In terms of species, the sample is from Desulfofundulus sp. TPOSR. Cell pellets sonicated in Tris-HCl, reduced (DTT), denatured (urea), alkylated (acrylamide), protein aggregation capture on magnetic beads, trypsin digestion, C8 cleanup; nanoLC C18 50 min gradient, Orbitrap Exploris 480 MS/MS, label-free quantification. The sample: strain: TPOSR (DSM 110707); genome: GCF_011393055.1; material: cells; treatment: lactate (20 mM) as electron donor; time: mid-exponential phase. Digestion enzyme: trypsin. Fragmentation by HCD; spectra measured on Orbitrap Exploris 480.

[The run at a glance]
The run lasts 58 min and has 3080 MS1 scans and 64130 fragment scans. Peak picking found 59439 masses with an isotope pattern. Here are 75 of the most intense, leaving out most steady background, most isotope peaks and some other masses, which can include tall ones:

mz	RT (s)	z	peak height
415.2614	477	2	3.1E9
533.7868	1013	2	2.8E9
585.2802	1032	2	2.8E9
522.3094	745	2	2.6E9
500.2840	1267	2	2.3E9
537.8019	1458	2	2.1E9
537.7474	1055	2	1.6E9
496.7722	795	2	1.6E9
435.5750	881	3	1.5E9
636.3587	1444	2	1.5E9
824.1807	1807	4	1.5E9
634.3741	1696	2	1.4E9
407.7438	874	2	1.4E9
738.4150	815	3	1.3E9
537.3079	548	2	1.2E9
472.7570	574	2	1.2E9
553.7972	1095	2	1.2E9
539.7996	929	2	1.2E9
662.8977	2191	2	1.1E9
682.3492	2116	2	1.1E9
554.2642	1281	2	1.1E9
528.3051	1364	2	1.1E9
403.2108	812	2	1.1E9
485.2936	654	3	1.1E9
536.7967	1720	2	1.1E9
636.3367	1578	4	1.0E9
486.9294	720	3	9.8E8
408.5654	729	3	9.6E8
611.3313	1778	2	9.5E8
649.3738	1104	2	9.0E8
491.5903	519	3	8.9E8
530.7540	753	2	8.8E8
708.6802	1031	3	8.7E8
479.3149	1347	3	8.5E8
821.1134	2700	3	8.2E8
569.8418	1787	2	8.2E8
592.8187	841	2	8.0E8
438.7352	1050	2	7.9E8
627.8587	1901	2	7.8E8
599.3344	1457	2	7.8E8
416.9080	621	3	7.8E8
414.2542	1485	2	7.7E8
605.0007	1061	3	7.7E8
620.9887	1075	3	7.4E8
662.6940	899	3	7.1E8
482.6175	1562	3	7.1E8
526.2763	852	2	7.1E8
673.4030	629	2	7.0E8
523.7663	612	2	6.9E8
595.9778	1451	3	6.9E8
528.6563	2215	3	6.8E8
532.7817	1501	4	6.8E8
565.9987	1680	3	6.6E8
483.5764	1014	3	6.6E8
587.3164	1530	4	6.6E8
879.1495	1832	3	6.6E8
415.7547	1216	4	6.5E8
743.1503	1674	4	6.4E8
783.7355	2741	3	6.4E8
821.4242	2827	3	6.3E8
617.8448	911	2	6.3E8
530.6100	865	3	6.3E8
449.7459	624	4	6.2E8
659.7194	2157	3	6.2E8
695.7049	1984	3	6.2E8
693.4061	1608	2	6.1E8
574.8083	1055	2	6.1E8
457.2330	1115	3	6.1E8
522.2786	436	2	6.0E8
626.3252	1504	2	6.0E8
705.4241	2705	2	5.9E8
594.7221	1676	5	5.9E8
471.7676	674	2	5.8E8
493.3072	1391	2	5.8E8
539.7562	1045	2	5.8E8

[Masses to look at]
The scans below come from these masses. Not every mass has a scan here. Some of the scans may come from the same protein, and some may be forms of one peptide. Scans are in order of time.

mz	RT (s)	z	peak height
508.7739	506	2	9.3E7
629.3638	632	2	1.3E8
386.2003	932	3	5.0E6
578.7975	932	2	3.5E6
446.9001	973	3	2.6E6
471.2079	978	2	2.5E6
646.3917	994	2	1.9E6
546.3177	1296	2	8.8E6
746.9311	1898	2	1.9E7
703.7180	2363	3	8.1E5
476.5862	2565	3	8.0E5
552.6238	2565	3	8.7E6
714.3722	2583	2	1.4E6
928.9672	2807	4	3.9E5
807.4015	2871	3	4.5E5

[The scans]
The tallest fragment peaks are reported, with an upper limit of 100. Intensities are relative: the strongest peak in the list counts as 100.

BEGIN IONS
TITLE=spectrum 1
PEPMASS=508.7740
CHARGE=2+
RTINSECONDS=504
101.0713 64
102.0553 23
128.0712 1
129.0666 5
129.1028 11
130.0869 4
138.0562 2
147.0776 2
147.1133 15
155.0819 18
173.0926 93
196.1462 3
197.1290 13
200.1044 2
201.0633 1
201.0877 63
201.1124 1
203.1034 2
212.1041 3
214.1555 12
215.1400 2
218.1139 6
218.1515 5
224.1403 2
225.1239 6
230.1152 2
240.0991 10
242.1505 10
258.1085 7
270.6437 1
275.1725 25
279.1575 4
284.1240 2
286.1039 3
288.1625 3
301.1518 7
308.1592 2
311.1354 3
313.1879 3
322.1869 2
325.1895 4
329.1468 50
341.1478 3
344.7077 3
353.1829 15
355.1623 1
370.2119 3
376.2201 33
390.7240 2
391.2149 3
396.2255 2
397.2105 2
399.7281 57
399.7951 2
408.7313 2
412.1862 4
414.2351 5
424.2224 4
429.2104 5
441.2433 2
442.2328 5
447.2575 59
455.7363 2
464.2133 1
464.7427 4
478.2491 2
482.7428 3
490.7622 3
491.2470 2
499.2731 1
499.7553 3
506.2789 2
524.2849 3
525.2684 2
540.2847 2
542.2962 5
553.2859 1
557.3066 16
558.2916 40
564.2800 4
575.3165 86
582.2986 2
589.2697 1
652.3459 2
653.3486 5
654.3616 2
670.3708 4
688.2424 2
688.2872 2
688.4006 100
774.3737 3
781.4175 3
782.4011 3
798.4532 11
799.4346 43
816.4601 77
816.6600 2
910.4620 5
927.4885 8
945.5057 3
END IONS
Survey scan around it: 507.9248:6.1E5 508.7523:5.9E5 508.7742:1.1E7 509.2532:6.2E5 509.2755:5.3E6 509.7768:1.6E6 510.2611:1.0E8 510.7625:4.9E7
Ranked matches:
1. AEQIQATGAK (confidence 99%)
Fragment ions: 688.4006 = y7, 173.0926 = a2, 575.3165 = y6, 816.4601 = y8, 101.0713 = immonium Q, 201.0877 = b2, 447.2575 = y5, 399.7281 = y8-18^2, 329.1468 = b3, 799.4346 = y8-17, 558.2916 = y6-17, 376.2201 = y4, 275.1725 = y3, 102.0553 = immonium E, 557.3066 = y6-18, 147.1133 = y1, 214.1555 = internal QI-28, 798.4532 = y8-18, 129.1028 = y1-18, 240.0991 = internal EQ-18, 242.1505 = internal QI, 927.4885 = y9-18, 301.1518 = a3, 258.1085 = internal EQ, 442.2328 = b4, 129.0666 = internal GA, 218.1515 = y2, 414.2351 = a4, 130.0869 = y1-17, 424.2224 = b4-18, 464.7427 = y9-17^2, 279.1575 = y6-18^2, 370.2119 = internal QIQ, 212.1041 = internal ATG-18, 311.1354 = b3-18, 945.5057 = y9, 288.1625 = y6^2, 313.1879 = internal IQA, 344.7077 = y7^2, 408.7313 = y8^2, 230.1152 = internal ATG, 200.1044 = internal QA

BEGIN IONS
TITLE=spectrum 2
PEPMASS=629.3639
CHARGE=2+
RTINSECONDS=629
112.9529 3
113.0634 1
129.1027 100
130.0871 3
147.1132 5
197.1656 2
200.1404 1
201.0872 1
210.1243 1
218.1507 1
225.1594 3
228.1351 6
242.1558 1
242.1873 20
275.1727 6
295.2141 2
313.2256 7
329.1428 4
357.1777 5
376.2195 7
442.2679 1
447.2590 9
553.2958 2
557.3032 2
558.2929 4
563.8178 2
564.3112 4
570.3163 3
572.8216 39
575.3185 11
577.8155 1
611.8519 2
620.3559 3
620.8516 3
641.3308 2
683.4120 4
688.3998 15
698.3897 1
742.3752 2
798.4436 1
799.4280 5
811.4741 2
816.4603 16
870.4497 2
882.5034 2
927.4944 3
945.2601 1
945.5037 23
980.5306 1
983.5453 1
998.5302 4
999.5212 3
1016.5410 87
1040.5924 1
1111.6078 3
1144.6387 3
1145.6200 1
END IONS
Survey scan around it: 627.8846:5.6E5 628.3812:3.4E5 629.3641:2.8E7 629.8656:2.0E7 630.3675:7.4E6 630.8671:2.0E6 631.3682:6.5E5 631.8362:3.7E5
Against scan 1, the neutral mass is about 241.18 Da heavier. Recurring here: scan 1's y2, y3, y4, y5, y6, y7, y8 and y9. Shifted by that mass: that scan's b2 to 442.2679 (b4 here), b4 to 683.4120 (b6 here).
Ranked matches:
1. LKAEQIQATGAK (confidence 99%)
Fragment ions: 129.1027 = y1-18, 1016.5410 = y10, 572.8216 = y11^2, 945.5037 = y9, 242.1873 = b2, 816.4603 = y8, 688.3998 = y7, 575.3185 = y6, 447.2590 = y5, 376.2195 = y4, 313.2256 = b3, 275.1727 = y3, 147.1132 = y1, 799.4280 = y8-17, 564.3112 = y11-17^2, 558.2929 = y6-17, 998.5302 = y10-18, 683.4120 = b6, 620.8516 = precursor-17^2, 620.3559 = precursor-18^2, 1111.6078 = b11, 927.4944 = y9-18, 1144.6387 = y11, 999.5212 = y10-17, 225.1594 = b2-17, 130.0871 = y1-17, 563.8178 = y11-18^2, 811.4741 = b7, 882.5034 = b8, 553.2958 = b5-17, 295.2141 = b3-18, 557.3032 = y6-18, 798.4436 = y8-18, 983.5453 = b9, 218.1507 = y2, 200.1404 = y2-18, 442.2679 = b4, 201.0872 = internal AE

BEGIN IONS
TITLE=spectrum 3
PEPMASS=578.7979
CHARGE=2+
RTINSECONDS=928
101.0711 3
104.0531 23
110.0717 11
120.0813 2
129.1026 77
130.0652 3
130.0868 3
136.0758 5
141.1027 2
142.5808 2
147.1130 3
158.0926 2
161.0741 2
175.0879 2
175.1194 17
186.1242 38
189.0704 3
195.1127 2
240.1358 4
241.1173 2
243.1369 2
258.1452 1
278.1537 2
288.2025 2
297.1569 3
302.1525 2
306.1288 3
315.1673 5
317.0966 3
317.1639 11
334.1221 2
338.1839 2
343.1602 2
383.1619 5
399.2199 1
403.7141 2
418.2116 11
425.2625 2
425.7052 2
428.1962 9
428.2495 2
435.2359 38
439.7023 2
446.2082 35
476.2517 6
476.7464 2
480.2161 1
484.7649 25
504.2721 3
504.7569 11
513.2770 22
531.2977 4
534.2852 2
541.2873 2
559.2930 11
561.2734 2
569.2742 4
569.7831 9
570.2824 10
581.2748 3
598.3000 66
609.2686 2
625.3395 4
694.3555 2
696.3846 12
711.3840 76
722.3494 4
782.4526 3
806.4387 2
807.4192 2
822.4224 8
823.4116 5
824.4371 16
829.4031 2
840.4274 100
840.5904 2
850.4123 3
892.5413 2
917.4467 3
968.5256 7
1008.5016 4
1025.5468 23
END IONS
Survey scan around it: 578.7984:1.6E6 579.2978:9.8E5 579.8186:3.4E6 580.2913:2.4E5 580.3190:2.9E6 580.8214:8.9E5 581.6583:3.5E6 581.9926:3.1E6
Ranked matches:
1. MGKEIYPYR (confidence 99%)
Fragment ions: 840.4274 = y6, 711.3840 = y5, 598.3000 = y4, 186.1242 = internal GK, 435.2359 = y3, 446.2082 = b4, 484.7649 = y7^2, 104.0531 = immonium M, 1025.5468 = y8, 513.2770 = y8^2, 175.1194 = y1, 418.2116 = y3-17, 317.1639 = b3, 559.2930 = b5, 570.2824 = precursor-17^2, 428.1962 = b4-18, 822.4224 = y6-18, 968.5256 = y7, 476.2517 = y7-17^2, 315.1673 = internal GKE, 136.0758 = immonium Y, 722.3494 = b6, 531.2977 = a5, 240.1358 = internal KE-18, 581.2748 = y4-17, 297.1569 = internal GKE-18, 189.0704 = b2, 504.2721 = y8-18^2, 158.0926 = y1-17, 694.3555 = y5-17, 243.1369 = internal EI, 338.1839 = y2, 428.2495 = internal GKEI, 541.2873 = b5-18, 161.0741 = a2, 258.1452 = internal KE

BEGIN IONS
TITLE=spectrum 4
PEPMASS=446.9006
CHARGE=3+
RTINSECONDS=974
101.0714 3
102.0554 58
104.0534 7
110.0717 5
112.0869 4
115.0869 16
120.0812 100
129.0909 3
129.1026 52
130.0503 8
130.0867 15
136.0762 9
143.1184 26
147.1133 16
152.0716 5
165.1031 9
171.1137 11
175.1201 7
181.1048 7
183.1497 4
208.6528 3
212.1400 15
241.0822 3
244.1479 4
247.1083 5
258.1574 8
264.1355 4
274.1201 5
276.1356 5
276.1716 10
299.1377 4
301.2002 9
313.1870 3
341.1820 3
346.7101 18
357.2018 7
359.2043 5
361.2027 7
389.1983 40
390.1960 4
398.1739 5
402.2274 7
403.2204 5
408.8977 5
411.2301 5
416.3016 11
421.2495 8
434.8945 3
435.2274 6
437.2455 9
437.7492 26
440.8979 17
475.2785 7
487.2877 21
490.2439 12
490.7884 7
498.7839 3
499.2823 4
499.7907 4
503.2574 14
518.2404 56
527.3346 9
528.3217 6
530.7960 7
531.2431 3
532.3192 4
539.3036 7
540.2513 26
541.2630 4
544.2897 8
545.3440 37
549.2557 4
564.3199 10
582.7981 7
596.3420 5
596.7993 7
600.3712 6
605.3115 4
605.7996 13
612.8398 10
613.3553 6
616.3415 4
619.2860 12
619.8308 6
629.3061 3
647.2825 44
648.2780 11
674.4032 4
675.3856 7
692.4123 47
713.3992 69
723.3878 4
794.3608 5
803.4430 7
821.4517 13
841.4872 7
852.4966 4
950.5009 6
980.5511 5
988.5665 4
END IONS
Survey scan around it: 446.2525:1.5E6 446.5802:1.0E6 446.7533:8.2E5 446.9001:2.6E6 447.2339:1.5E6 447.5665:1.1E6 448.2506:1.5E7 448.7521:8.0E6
Ranked matches:
1. RTMEEFERLK (confidence 99%)
Fragment ions: 120.0812 = immonium F, 102.0554 = immonium E, 518.2404 = b4, 129.1026 = y1-18, 692.4123 = y5, 647.2825 = b5, 389.1983 = b3, 545.3440 = y4, 540.2513 = b8^2, 346.7101 = y5^2, 440.8979 = precursor-18^3, 147.1133 = y1, 130.0867 = y1-17, 821.4517 = y6, 619.2860 = a5, 490.2439 = a4, 416.3016 = y3, 527.3346 = y4-18, 258.1574 = b2, 803.4430 = y6-18, 582.7981 = y9-18^2, 104.0534 = immonium M, 675.3856 = y5-17, 596.7993 = b9^2, 361.2027 = a3, 402.2274 = y6-18^2, 528.3217 = y4-17, 950.5009 = y7, 794.3608 = b6, 411.2301 = y6^2, 541.2630 = y8^2, 112.0869 = immonium R-17, 674.4032 = y5-18, 531.2431 = b8-18^2, 208.6528 = y3^2

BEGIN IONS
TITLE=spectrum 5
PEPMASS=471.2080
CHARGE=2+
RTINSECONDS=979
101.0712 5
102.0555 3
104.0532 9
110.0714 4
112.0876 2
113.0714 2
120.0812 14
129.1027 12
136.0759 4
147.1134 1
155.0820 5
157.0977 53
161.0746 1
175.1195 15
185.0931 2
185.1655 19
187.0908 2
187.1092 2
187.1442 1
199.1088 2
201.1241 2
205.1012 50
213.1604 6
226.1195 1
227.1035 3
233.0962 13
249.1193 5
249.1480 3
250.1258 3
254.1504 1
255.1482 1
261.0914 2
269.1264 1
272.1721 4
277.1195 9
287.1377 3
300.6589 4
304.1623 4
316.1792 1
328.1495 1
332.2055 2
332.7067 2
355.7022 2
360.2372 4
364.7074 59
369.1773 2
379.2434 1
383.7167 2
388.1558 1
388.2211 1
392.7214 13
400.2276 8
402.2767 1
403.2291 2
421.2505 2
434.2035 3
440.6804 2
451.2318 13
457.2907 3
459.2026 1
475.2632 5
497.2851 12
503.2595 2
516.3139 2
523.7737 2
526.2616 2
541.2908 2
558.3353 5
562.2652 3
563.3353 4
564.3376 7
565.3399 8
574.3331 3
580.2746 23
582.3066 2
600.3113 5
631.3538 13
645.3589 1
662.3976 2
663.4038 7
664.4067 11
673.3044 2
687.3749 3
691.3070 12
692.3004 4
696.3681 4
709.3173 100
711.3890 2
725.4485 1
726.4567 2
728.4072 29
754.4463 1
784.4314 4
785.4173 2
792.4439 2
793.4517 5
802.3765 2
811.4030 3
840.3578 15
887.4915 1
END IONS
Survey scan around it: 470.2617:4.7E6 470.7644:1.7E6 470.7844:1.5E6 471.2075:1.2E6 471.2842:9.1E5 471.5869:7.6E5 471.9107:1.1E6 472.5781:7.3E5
Ranked matches:
1. TMEEFER (confidence 99%)
Fragment ions: 709.3173 = y5, 205.1012 = a2, 580.2746 = y4, 175.1195 = y1, 840.3578 = y6, 120.0812 = immonium F, 233.0962 = b2, 451.2318 = y3, 691.3070 = y5-18, 104.0532 = immonium M, 304.1623 = y2, 102.0555 = immonium E, 562.2652 = y4-18, 434.2035 = y3-17, 287.1377 = y2-17, 112.0876 = immonium R-17

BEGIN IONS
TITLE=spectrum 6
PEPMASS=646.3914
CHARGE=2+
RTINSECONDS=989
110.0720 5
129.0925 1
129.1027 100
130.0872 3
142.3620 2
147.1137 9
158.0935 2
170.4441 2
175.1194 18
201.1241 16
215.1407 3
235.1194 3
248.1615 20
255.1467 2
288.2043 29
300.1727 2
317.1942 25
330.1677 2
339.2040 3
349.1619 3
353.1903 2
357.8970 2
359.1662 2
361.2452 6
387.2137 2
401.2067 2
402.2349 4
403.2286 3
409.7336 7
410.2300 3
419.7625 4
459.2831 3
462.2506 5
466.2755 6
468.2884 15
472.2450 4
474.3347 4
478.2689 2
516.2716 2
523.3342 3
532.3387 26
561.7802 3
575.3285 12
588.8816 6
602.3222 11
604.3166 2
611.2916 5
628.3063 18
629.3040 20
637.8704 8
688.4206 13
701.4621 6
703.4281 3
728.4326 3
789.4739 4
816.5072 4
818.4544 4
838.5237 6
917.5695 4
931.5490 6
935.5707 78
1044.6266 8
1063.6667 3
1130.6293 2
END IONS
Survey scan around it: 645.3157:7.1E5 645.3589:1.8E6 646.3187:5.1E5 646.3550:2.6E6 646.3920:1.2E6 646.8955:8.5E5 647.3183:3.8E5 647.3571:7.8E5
Ranked matches:
1. DIKPHNILITK (confidence 65%)
2. DIKPHNILLTK (confidence 35%)
Fragment ions under the best match: 129.1027 = y1-18, 935.5707 = y8, 532.3387 = y9^2, 248.1615 = y2, 201.1241 = a2, 468.2884 = y8^2, 688.4206 = internal PHNILI, 147.1137 = y1, 1044.6266 = b9, 637.8704 = precursor-17^2, 409.7336 = b7^2, 931.5490 = b8, 588.8816 = y10^2, 466.2755 = b8^2, 701.4621 = y6, 838.5237 = y7, 361.2452 = y3, 462.2506 = internal PHNI, 110.0720 = immonium H, 917.5695 = y8-18, 419.7625 = y7^2, 818.4544 = b7, 474.3347 = y4, 523.3342 = y9-18^2, 459.2831 = y8-18^2, 1063.6667 = y9, 215.1407 = internal IT, 235.1194 = internal PH, 130.0872 = y1-17, 339.2040 = b3-18, 349.1619 = internal PHN, 353.1903 = b6^2

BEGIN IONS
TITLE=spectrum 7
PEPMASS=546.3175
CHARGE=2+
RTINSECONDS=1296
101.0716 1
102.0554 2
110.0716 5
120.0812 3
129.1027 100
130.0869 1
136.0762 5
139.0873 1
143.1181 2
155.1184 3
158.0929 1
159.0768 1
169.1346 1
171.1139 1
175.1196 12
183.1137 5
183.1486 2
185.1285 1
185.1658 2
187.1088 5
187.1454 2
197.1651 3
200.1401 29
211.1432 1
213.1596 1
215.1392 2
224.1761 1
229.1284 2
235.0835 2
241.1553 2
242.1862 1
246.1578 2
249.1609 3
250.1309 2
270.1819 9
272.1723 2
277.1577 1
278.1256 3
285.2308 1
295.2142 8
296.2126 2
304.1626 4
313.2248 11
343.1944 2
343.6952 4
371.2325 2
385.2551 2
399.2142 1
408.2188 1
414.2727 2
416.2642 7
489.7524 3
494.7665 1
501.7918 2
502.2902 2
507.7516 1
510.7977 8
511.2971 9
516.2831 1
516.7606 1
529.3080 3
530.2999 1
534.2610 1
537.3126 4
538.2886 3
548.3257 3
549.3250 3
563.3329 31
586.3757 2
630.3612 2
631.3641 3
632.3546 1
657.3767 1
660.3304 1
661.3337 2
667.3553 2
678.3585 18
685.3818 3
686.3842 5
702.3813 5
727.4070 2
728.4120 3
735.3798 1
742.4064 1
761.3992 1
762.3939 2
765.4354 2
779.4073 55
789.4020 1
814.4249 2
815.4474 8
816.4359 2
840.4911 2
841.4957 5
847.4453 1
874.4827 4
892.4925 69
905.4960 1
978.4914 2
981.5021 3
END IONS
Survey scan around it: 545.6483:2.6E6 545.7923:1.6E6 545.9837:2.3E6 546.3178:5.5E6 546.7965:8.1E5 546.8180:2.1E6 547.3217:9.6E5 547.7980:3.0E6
Ranked matches:
1. AKLTDFGIAR (confidence 99%)
Fragment ions: 892.4925 = y8, 779.4073 = y7, 563.3329 = y5, 200.1401 = b2, 678.3585 = y6, 175.1196 = y1, 313.2248 = b3, 511.2971 = y9^2 isotope, 510.7977 = y9^2, 295.2142 = b3-18, 416.2642 = y4, 183.1137 = b2-17, 537.3126 = precursor-18^2, 874.4827 = y8-18, 120.0812 = immonium F, 143.1181 = internal GI-28, 414.2727 = b4, 215.1392 = internal LT, 661.3337 = y6-17, 246.1578 = y2, 229.1284 = y2-17, 187.1454 = internal LT-28, 501.7918 = y9-18^2, 761.3992 = y7-18, 158.0929 = y1-17, 242.1862 = internal KL, 185.1285 = internal IA, 285.2308 = a3, 171.1139 = internal GI

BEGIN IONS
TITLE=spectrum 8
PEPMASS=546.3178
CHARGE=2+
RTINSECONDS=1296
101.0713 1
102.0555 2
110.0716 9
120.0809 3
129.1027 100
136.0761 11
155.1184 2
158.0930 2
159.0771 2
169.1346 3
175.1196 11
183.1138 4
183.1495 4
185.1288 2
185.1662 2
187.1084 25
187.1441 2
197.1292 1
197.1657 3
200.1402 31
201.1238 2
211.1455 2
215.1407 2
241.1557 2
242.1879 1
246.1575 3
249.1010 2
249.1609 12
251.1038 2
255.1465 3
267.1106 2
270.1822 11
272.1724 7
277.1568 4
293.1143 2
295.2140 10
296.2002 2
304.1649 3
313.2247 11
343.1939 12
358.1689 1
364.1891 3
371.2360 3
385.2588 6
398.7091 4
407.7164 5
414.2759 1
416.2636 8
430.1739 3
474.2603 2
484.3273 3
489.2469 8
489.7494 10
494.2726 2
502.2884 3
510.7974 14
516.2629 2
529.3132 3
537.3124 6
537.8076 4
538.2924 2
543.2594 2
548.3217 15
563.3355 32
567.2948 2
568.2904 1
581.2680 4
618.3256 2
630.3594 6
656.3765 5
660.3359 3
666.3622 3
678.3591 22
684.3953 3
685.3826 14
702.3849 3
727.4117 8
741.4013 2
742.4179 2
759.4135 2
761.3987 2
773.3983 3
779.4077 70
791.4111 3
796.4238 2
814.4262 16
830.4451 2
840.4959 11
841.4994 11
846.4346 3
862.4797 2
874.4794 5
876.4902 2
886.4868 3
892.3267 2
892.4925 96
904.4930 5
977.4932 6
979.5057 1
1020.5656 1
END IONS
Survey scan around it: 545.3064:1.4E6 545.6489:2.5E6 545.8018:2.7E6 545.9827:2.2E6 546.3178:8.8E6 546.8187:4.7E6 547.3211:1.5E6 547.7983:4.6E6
Same precursor as scan 7 and at about the same time. Shared peaks include that scan's y1, y2, y4, y5, y6, y7, y8 and y9^2.
Ranked matches:
1. AKLTDFGIAR (confidence 99%)
Fragment ions: 892.4925 = y8, 779.4077 = y7, 563.3355 = y5, 200.1402 = b2, 678.3591 = y6, 510.7974 = y9^2, 175.1196 = y1, 313.2247 = b3, 295.2140 = b3-18, 416.2636 = y4, 537.3124 = precursor-18^2, 874.4794 = y8-18, 183.1138 = b2-17, 537.8076 = precursor-17^2, 502.2884 = y9-17^2, 120.0809 = immonium F, 246.1575 = y2, 761.3987 = y7-18, 296.2002 = b3-17, 187.1441 = internal LT-28, 215.1407 = internal LT, 185.1288 = internal IA, 158.0930 = y1-17, 242.1879 = internal KL, 414.2759 = b4, 197.1292 = internal LT-18

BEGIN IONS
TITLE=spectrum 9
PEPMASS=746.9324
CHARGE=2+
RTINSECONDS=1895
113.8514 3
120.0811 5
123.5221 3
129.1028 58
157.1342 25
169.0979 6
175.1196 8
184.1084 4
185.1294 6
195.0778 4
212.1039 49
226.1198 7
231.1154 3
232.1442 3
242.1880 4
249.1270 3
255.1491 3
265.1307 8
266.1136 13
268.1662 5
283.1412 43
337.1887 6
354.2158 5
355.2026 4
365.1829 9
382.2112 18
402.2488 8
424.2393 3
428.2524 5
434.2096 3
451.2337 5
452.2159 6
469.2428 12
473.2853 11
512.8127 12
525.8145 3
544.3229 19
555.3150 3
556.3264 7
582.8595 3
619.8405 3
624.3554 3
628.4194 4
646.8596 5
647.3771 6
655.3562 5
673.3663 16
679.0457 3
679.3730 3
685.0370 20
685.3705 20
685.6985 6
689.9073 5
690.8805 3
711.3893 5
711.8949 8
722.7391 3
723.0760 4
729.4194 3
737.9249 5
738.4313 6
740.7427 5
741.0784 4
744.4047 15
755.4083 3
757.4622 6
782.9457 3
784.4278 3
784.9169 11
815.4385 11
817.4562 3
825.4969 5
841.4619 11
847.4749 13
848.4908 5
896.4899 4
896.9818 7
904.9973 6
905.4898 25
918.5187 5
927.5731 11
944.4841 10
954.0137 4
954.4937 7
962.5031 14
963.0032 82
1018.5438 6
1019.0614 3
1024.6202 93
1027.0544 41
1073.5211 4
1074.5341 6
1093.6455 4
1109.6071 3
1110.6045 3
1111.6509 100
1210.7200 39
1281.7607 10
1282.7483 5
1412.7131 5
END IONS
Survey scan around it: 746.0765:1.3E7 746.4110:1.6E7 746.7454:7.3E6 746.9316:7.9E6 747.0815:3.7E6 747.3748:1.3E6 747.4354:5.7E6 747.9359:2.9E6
Ranked matches:
1. NPAVSPGLE[Methyl]QVVLR (confidence 70%)
2. NPAVSPGLEQVVLR[Methyl] (confidence 5%)
Fragment ions under the best match: 1111.6509 = y10, 1024.6202 = y9, 212.1039 = b2, 283.1412 = b3, 1210.7200 = y11, 382.2112 = b4, 266.1136 = b3-17, 512.8127 = y9^2, 469.2428 = b5, 927.5731 = y8, 1281.7607 = y12, 365.1829 = b4-17, 175.1196 = y1, 265.1307 = b3-18, 556.3264 = y10^2, 738.4313 = precursor-18^2 isotope, 757.4622 = y6, 169.0979 = internal PA, 452.2159 = b5-17, 451.2337 = b5-18, 268.1662 = internal PAV, 689.9073 = y13^2, 354.2158 = a4, 737.9249 = precursor-18^2, 195.0778 = b2-17, 184.1084 = a2, 1093.6455 = y10-18, 255.1491 = a3

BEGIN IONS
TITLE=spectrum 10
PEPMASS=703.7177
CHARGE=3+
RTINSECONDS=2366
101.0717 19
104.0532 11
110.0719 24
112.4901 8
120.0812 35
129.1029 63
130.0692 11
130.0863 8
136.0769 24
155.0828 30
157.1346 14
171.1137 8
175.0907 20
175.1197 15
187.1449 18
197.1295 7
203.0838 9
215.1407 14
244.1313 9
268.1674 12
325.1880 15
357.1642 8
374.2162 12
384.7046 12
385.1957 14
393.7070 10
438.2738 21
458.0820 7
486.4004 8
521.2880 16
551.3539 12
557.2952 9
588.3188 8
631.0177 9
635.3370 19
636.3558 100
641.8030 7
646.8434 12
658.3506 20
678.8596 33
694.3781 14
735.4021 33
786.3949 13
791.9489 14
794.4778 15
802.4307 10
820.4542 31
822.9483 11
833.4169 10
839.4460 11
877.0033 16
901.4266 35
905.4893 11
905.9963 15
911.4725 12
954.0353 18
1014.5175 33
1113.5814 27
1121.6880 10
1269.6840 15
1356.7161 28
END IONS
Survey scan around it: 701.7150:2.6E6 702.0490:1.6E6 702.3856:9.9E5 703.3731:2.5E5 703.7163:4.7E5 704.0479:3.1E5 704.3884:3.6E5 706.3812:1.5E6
Ranked matches:
1. MAPGLGLISGVVIDQHFAQR (confidence 99%)
Fragment ions: 636.3558 = y18^3, 120.0812 = immonium F, 901.4266 = y7, 735.4021 = y13^2, 678.8596 = y12^2, 1014.5175 = y8, 820.4542 = y15^2, 155.0828 = internal PG, 1356.7161 = y12, 1113.5814 = y9, 110.0719 = immonium H, 438.2738 = internal PGLGL, 658.3506 = y5, 175.0907 = a2, 635.3370 = y11^2, 101.0717 = immonium Q, 954.0353 = y18^2, 877.0033 = y16^2, 521.2880 = y4, 325.1880 = internal PGLG, 175.1197 = y1, 905.9963 = y17^2 isotope, 1269.6840 = y11, 791.9489 = y14^2, 385.1957 = y6-17^2, 786.3949 = y6, 268.1674 = internal PGL, 374.2162 = y3, 905.4893 = y17^2, 104.0532 = immonium M, 393.7070 = y6^2, 203.0838 = b2, 244.1313 = internal SGV, 557.2952 = y9^2, 357.1642 = b4, 171.1137 = internal GL

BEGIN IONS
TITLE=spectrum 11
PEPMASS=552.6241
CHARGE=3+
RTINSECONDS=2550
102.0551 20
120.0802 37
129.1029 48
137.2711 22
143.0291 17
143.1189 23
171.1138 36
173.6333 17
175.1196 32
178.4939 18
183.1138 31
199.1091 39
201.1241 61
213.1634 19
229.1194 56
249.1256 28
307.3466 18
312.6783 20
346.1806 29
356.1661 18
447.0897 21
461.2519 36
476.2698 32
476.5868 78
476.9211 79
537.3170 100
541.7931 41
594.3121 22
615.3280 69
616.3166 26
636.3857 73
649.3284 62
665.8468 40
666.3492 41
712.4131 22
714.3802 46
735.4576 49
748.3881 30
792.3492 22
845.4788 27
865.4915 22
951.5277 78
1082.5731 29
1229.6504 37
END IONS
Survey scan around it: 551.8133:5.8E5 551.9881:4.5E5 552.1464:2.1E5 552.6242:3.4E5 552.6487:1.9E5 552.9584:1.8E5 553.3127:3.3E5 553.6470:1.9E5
Ranked matches:
1. LDPTFMSEVVSKFR (confidence 99%)
Fragment ions: 537.3170 = y4, 476.9211 = y12^3 isotope, 476.5868 = y12^3, 951.5277 = y8, 636.3857 = y5, 615.3280 = y10^2, 201.1241 = a2, 229.1194 = b2, 735.4576 = y6, 714.3802 = y12^2, 541.7931 = y9^2, 666.3492 = y11^2 isotope, 665.8468 = y11^2, 199.1091 = internal PT, 120.0802 = immonium F, 1229.6504 = y10, 171.1138 = internal PT-28, 476.2698 = y8^2, 175.1196 = y1, 1082.5731 = y9, 346.1806 = internal PTF, 249.1256 = internal TF, 792.3492 = b7, 102.0551 = immonium E

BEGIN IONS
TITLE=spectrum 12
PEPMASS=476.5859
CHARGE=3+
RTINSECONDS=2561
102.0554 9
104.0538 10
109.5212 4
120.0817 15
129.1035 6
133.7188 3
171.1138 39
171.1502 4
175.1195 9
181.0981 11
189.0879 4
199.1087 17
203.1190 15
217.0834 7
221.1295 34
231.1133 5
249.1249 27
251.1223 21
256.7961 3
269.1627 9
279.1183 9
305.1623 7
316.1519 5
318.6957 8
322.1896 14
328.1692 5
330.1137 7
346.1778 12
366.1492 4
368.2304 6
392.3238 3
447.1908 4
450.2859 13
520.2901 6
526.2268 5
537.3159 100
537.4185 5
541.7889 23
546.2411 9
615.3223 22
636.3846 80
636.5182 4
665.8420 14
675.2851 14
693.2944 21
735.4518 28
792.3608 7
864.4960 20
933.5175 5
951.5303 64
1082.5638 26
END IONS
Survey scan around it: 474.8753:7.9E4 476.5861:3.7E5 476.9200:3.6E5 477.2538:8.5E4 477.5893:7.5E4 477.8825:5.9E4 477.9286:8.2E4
Against scan 11, this peptide measures about 228.11 Da lighter. The two peak together, so the shorter may have broken off the longer in the ion source. The peaks in common include scan 11's y4, y5, y6, y8, y9, y9^2, y10^2 and y11^2.
Ranked matches:
1. PTFMSEVVSKFR (confidence 99%)
Fragment ions: 537.3159 = y4, 636.3846 = y5, 951.5303 = y8, 171.1138 = a2, 221.1295 = internal TF-28, 735.4518 = y6, 249.1249 = internal TF, 1082.5638 = y9, 541.7889 = y9^2, 615.3223 = y10^2, 251.1223 = internal FM-28, 693.2944 = b6, 864.4960 = y7, 199.1087 = b2, 120.0817 = immonium F, 322.1896 = y2, 665.8420 = y11^2, 675.2851 = b6-18, 450.2859 = y3, 346.1778 = b3, 181.0981 = b2-18, 104.0538 = immonium M, 279.1183 = internal FM, 546.2411 = b5-18, 269.1627 = y4^2, 175.1195 = y1, 102.0554 = immonium E, 318.6957 = y5^2, 217.0834 = internal SE, 792.3608 = b7, 305.1623 = y2-17, 520.2901 = y4-17, 368.2304 = y6^2, 316.1519 = internal SEV, 231.1133 = internal TF-18, 328.1692 = b3-18, 933.5175 = y8-18, 366.1492 = internal FMS, 447.1908 = internal MSEV, 189.0879 = internal SE-28

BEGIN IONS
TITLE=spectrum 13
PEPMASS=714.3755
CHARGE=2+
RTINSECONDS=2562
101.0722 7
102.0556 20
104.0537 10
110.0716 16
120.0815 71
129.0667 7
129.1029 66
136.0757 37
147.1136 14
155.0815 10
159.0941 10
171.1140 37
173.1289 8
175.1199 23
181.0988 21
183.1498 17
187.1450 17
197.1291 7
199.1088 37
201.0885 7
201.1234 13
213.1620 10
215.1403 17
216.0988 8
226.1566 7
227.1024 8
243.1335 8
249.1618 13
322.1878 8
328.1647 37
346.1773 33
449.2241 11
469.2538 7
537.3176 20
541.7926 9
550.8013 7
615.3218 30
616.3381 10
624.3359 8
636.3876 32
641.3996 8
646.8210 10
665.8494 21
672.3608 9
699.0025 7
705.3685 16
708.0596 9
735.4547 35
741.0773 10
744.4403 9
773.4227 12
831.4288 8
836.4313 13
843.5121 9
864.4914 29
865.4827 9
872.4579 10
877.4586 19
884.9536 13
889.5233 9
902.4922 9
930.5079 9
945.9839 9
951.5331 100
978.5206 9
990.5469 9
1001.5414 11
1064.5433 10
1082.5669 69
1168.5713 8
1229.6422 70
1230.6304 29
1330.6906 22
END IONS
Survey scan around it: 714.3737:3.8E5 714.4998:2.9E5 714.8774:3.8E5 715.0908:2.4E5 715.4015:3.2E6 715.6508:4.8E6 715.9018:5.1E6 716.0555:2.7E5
The same neutral mass as scan 12, at another charge and at about the same time. Recurring here: that scan's y5, y6, y7, y8, y9, y9^2, y10^2 and y11^2.
Ranked matches:
1. PTFMSEVVSKFR (confidence 99%)
Fragment ions: 951.5331 = y8, 120.0815 = immonium F, 1229.6422 = y10, 1082.5669 = y9, 171.1140 = a2, 328.1647 = b3-18, 199.1088 = b2, 735.4547 = y6, 346.1773 = b3, 636.3876 = y5, 615.3218 = y10^2, 864.4914 = y7, 175.1199 = y1, 1330.6906 = y11, 665.8494 = y11^2, 181.0988 = b2-18, 102.0556 = immonium E, 537.3176 = y4, 705.3685 = precursor-18^2, 104.0537 = immonium M, 541.7926 = y9^2, 322.1878 = y2

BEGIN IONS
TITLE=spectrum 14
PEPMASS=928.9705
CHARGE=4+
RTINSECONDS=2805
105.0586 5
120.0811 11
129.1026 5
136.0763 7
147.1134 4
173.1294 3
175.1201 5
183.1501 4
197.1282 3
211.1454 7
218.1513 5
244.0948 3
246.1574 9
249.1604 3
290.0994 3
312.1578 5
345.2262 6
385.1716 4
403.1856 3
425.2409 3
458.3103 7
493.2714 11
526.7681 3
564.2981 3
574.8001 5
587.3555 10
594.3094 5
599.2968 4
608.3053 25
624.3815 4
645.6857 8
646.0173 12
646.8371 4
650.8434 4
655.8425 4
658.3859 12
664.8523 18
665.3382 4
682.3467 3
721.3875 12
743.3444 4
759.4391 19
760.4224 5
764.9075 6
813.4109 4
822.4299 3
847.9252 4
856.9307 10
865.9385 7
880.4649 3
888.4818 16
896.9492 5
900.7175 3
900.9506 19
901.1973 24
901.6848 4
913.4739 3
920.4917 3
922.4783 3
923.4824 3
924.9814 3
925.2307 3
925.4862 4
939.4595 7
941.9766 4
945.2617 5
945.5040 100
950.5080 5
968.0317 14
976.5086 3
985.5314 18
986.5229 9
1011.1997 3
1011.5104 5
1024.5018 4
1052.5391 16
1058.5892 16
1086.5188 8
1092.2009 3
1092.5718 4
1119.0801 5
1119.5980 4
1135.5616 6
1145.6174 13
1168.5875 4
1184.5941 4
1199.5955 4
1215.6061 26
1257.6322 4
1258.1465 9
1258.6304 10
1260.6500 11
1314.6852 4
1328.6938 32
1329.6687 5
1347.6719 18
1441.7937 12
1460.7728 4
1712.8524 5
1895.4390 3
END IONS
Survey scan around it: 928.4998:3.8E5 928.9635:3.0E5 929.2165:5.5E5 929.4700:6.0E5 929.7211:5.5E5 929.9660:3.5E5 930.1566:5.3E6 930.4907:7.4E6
Ranked matches:
1. IPVDQEGAEFLFMWDPREIKYYPQDVQSIAK (confidence 90%)
Fragment ions: 985.5314 = y9, 888.4818 = y8, 968.0317 = y16^2, 646.0173 = y16^3 isotope, 493.2714 = y9^2, 120.0811 = immonium F, 645.6857 = y16^3, 1086.5188 = b10, 136.0763 = immonium Y, 211.1454 = b2, 574.8001 = y10^2, 760.4224 = y7, 218.1513 = y2, 129.1026 = y1-18, 1199.5955 = b11, 183.1501 = a2, 925.4862 = y22^3, 1257.6322 = y20^2, 147.1134 = y1, 682.3467 = b6, 425.2409 = b4

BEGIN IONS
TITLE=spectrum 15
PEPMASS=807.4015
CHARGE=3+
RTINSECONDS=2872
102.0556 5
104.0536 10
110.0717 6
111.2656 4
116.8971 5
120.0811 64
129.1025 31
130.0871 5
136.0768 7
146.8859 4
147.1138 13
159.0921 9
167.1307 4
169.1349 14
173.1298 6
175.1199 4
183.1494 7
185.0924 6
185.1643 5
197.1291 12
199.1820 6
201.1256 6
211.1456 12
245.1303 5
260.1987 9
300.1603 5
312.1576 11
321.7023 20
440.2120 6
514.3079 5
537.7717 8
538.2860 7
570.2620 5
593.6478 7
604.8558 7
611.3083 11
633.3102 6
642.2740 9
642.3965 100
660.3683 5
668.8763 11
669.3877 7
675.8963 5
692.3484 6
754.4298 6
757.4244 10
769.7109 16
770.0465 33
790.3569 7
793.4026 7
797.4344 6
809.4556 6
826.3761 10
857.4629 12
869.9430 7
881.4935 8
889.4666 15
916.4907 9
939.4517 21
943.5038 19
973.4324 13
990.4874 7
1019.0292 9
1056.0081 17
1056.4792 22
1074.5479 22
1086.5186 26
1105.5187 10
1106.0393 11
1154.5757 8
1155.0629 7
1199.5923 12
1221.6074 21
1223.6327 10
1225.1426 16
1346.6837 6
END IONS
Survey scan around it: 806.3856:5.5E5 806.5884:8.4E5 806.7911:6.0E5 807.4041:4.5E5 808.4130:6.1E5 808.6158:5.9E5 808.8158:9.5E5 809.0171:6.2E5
Compared with scan 14, the neutral mass is about 1292.67 Da lighter. The peaks in common include that scan's b2, b10, b11 and y1. Moved by the same mass, divided by the ion's charge: that scan's y16^2 to 321.7023 (y5^2 here), y20^2 to 611.3083 (y9^2 here).
Ranked matches:
1. IPVDQEGAEFLFMWDPREIK (confidence 90%)
Fragment ions: 642.3965 = y5, 120.0811 = immonium F, 770.0465 = y19^3 isotope, 129.1025 = y1-18, 1086.5186 = b10, 1074.5479 = y8, 939.4517 = b9, 1221.6074 = y9, 321.7023 = y5^2, 943.5038 = y7, 1056.0081 = y17^2, 769.7109 = y19^3, 169.1349 = internal PV-28, 147.1138 = y1, 1199.5923 = b11, 211.1456 = b2, 197.1291 = internal PV, 312.1576 = internal PVD, 611.3083 = y9^2, 104.0536 = immonium M, 757.4244 = y6, 159.0921 = immonium W, 260.1987 = y2, 537.7717 = y8^2, 183.1494 = a2, 869.9430 = y14^2, 1346.6837 = b12, 130.0871 = y1-17, 102.0556 = immonium E

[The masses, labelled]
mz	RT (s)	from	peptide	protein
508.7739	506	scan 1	AEQIQATGAK	Fe-S oxidoreductase (A0A1M6JQL7)
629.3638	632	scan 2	LKAEQIQATGAK	Fe-S oxidoreductase (A0A1M6JQL7)
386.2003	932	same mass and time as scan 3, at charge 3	MGKEIYPYR	Fe-S oxidoreductase (A0A1M6JQL7)
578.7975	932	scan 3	MGKEIYPYR	Fe-S oxidoreductase (A0A1M6JQL7)
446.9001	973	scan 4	RTMEEFERLK	Fe-S oxidoreductase (A0A1M6JQL7)
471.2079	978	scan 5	TMEEFER	Fe-S oxidoreductase (A0A1M6JQL7)
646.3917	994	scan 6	DIKPHNILITK (I or L uncertain)	non-specific serine/threonine protein kinase (A0A1M6BP58)
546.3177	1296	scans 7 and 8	AKLTDFGIAR	non-specific serine/threonine protein kinase (A0A1M6BP58)
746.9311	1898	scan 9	NPAVSPGLE[Methyl]QVVLR (uncertain)	non-specific serine/threonine protein kinase (A0A1M6BP58), if the peptide is right
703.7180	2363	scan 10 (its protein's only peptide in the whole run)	MAPGLGLISGVVIDQHFAQR	Cyanophycinase (A0A1M6CSK4) (rests on one peptide)
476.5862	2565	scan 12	PTFMSEVVSKFR	Fe-S oxidoreductase (A0A1M6JQL7)
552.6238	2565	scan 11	LDPTFMSEVVSKFR	Fe-S oxidoreductase (A0A1M6JQL7)
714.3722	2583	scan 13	PTFMSEVVSKFR	Fe-S oxidoreductase (A0A1M6JQL7)
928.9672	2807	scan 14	IPVDQEGAEFLFMWDPREIKYYPQDVQSIAK	Fe-S oxidoreductase (A0A1M6JQL7)
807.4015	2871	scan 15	IPVDQEGAEFLFMWDPREIK	Fe-S oxidoreductase (A0A1M6JQL7)

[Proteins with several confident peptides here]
- Scans 1, 2, 3, 4, 5, 11, 12, 13, 14 and 15: 9 peptides of Fe-S oxidoreductase (SAMN02745219_02671, A0A1M6JQL7, Desulfofundulus thermosubterraneus). These scans cover residues 9-22, 158-188, 225-234, 343-351 and 357-368 of its 417 residues.
- Scans 6, 7 and 8: 2 peptides of non-specific serine/threonine protein kinase (SAMN02745219_00459, A0A1M6BP58, Desulfofundulus thermosubterraneus). These scans cover residues 133-143 and 147-156 of its 626 residues. Scan 9 may belong here too.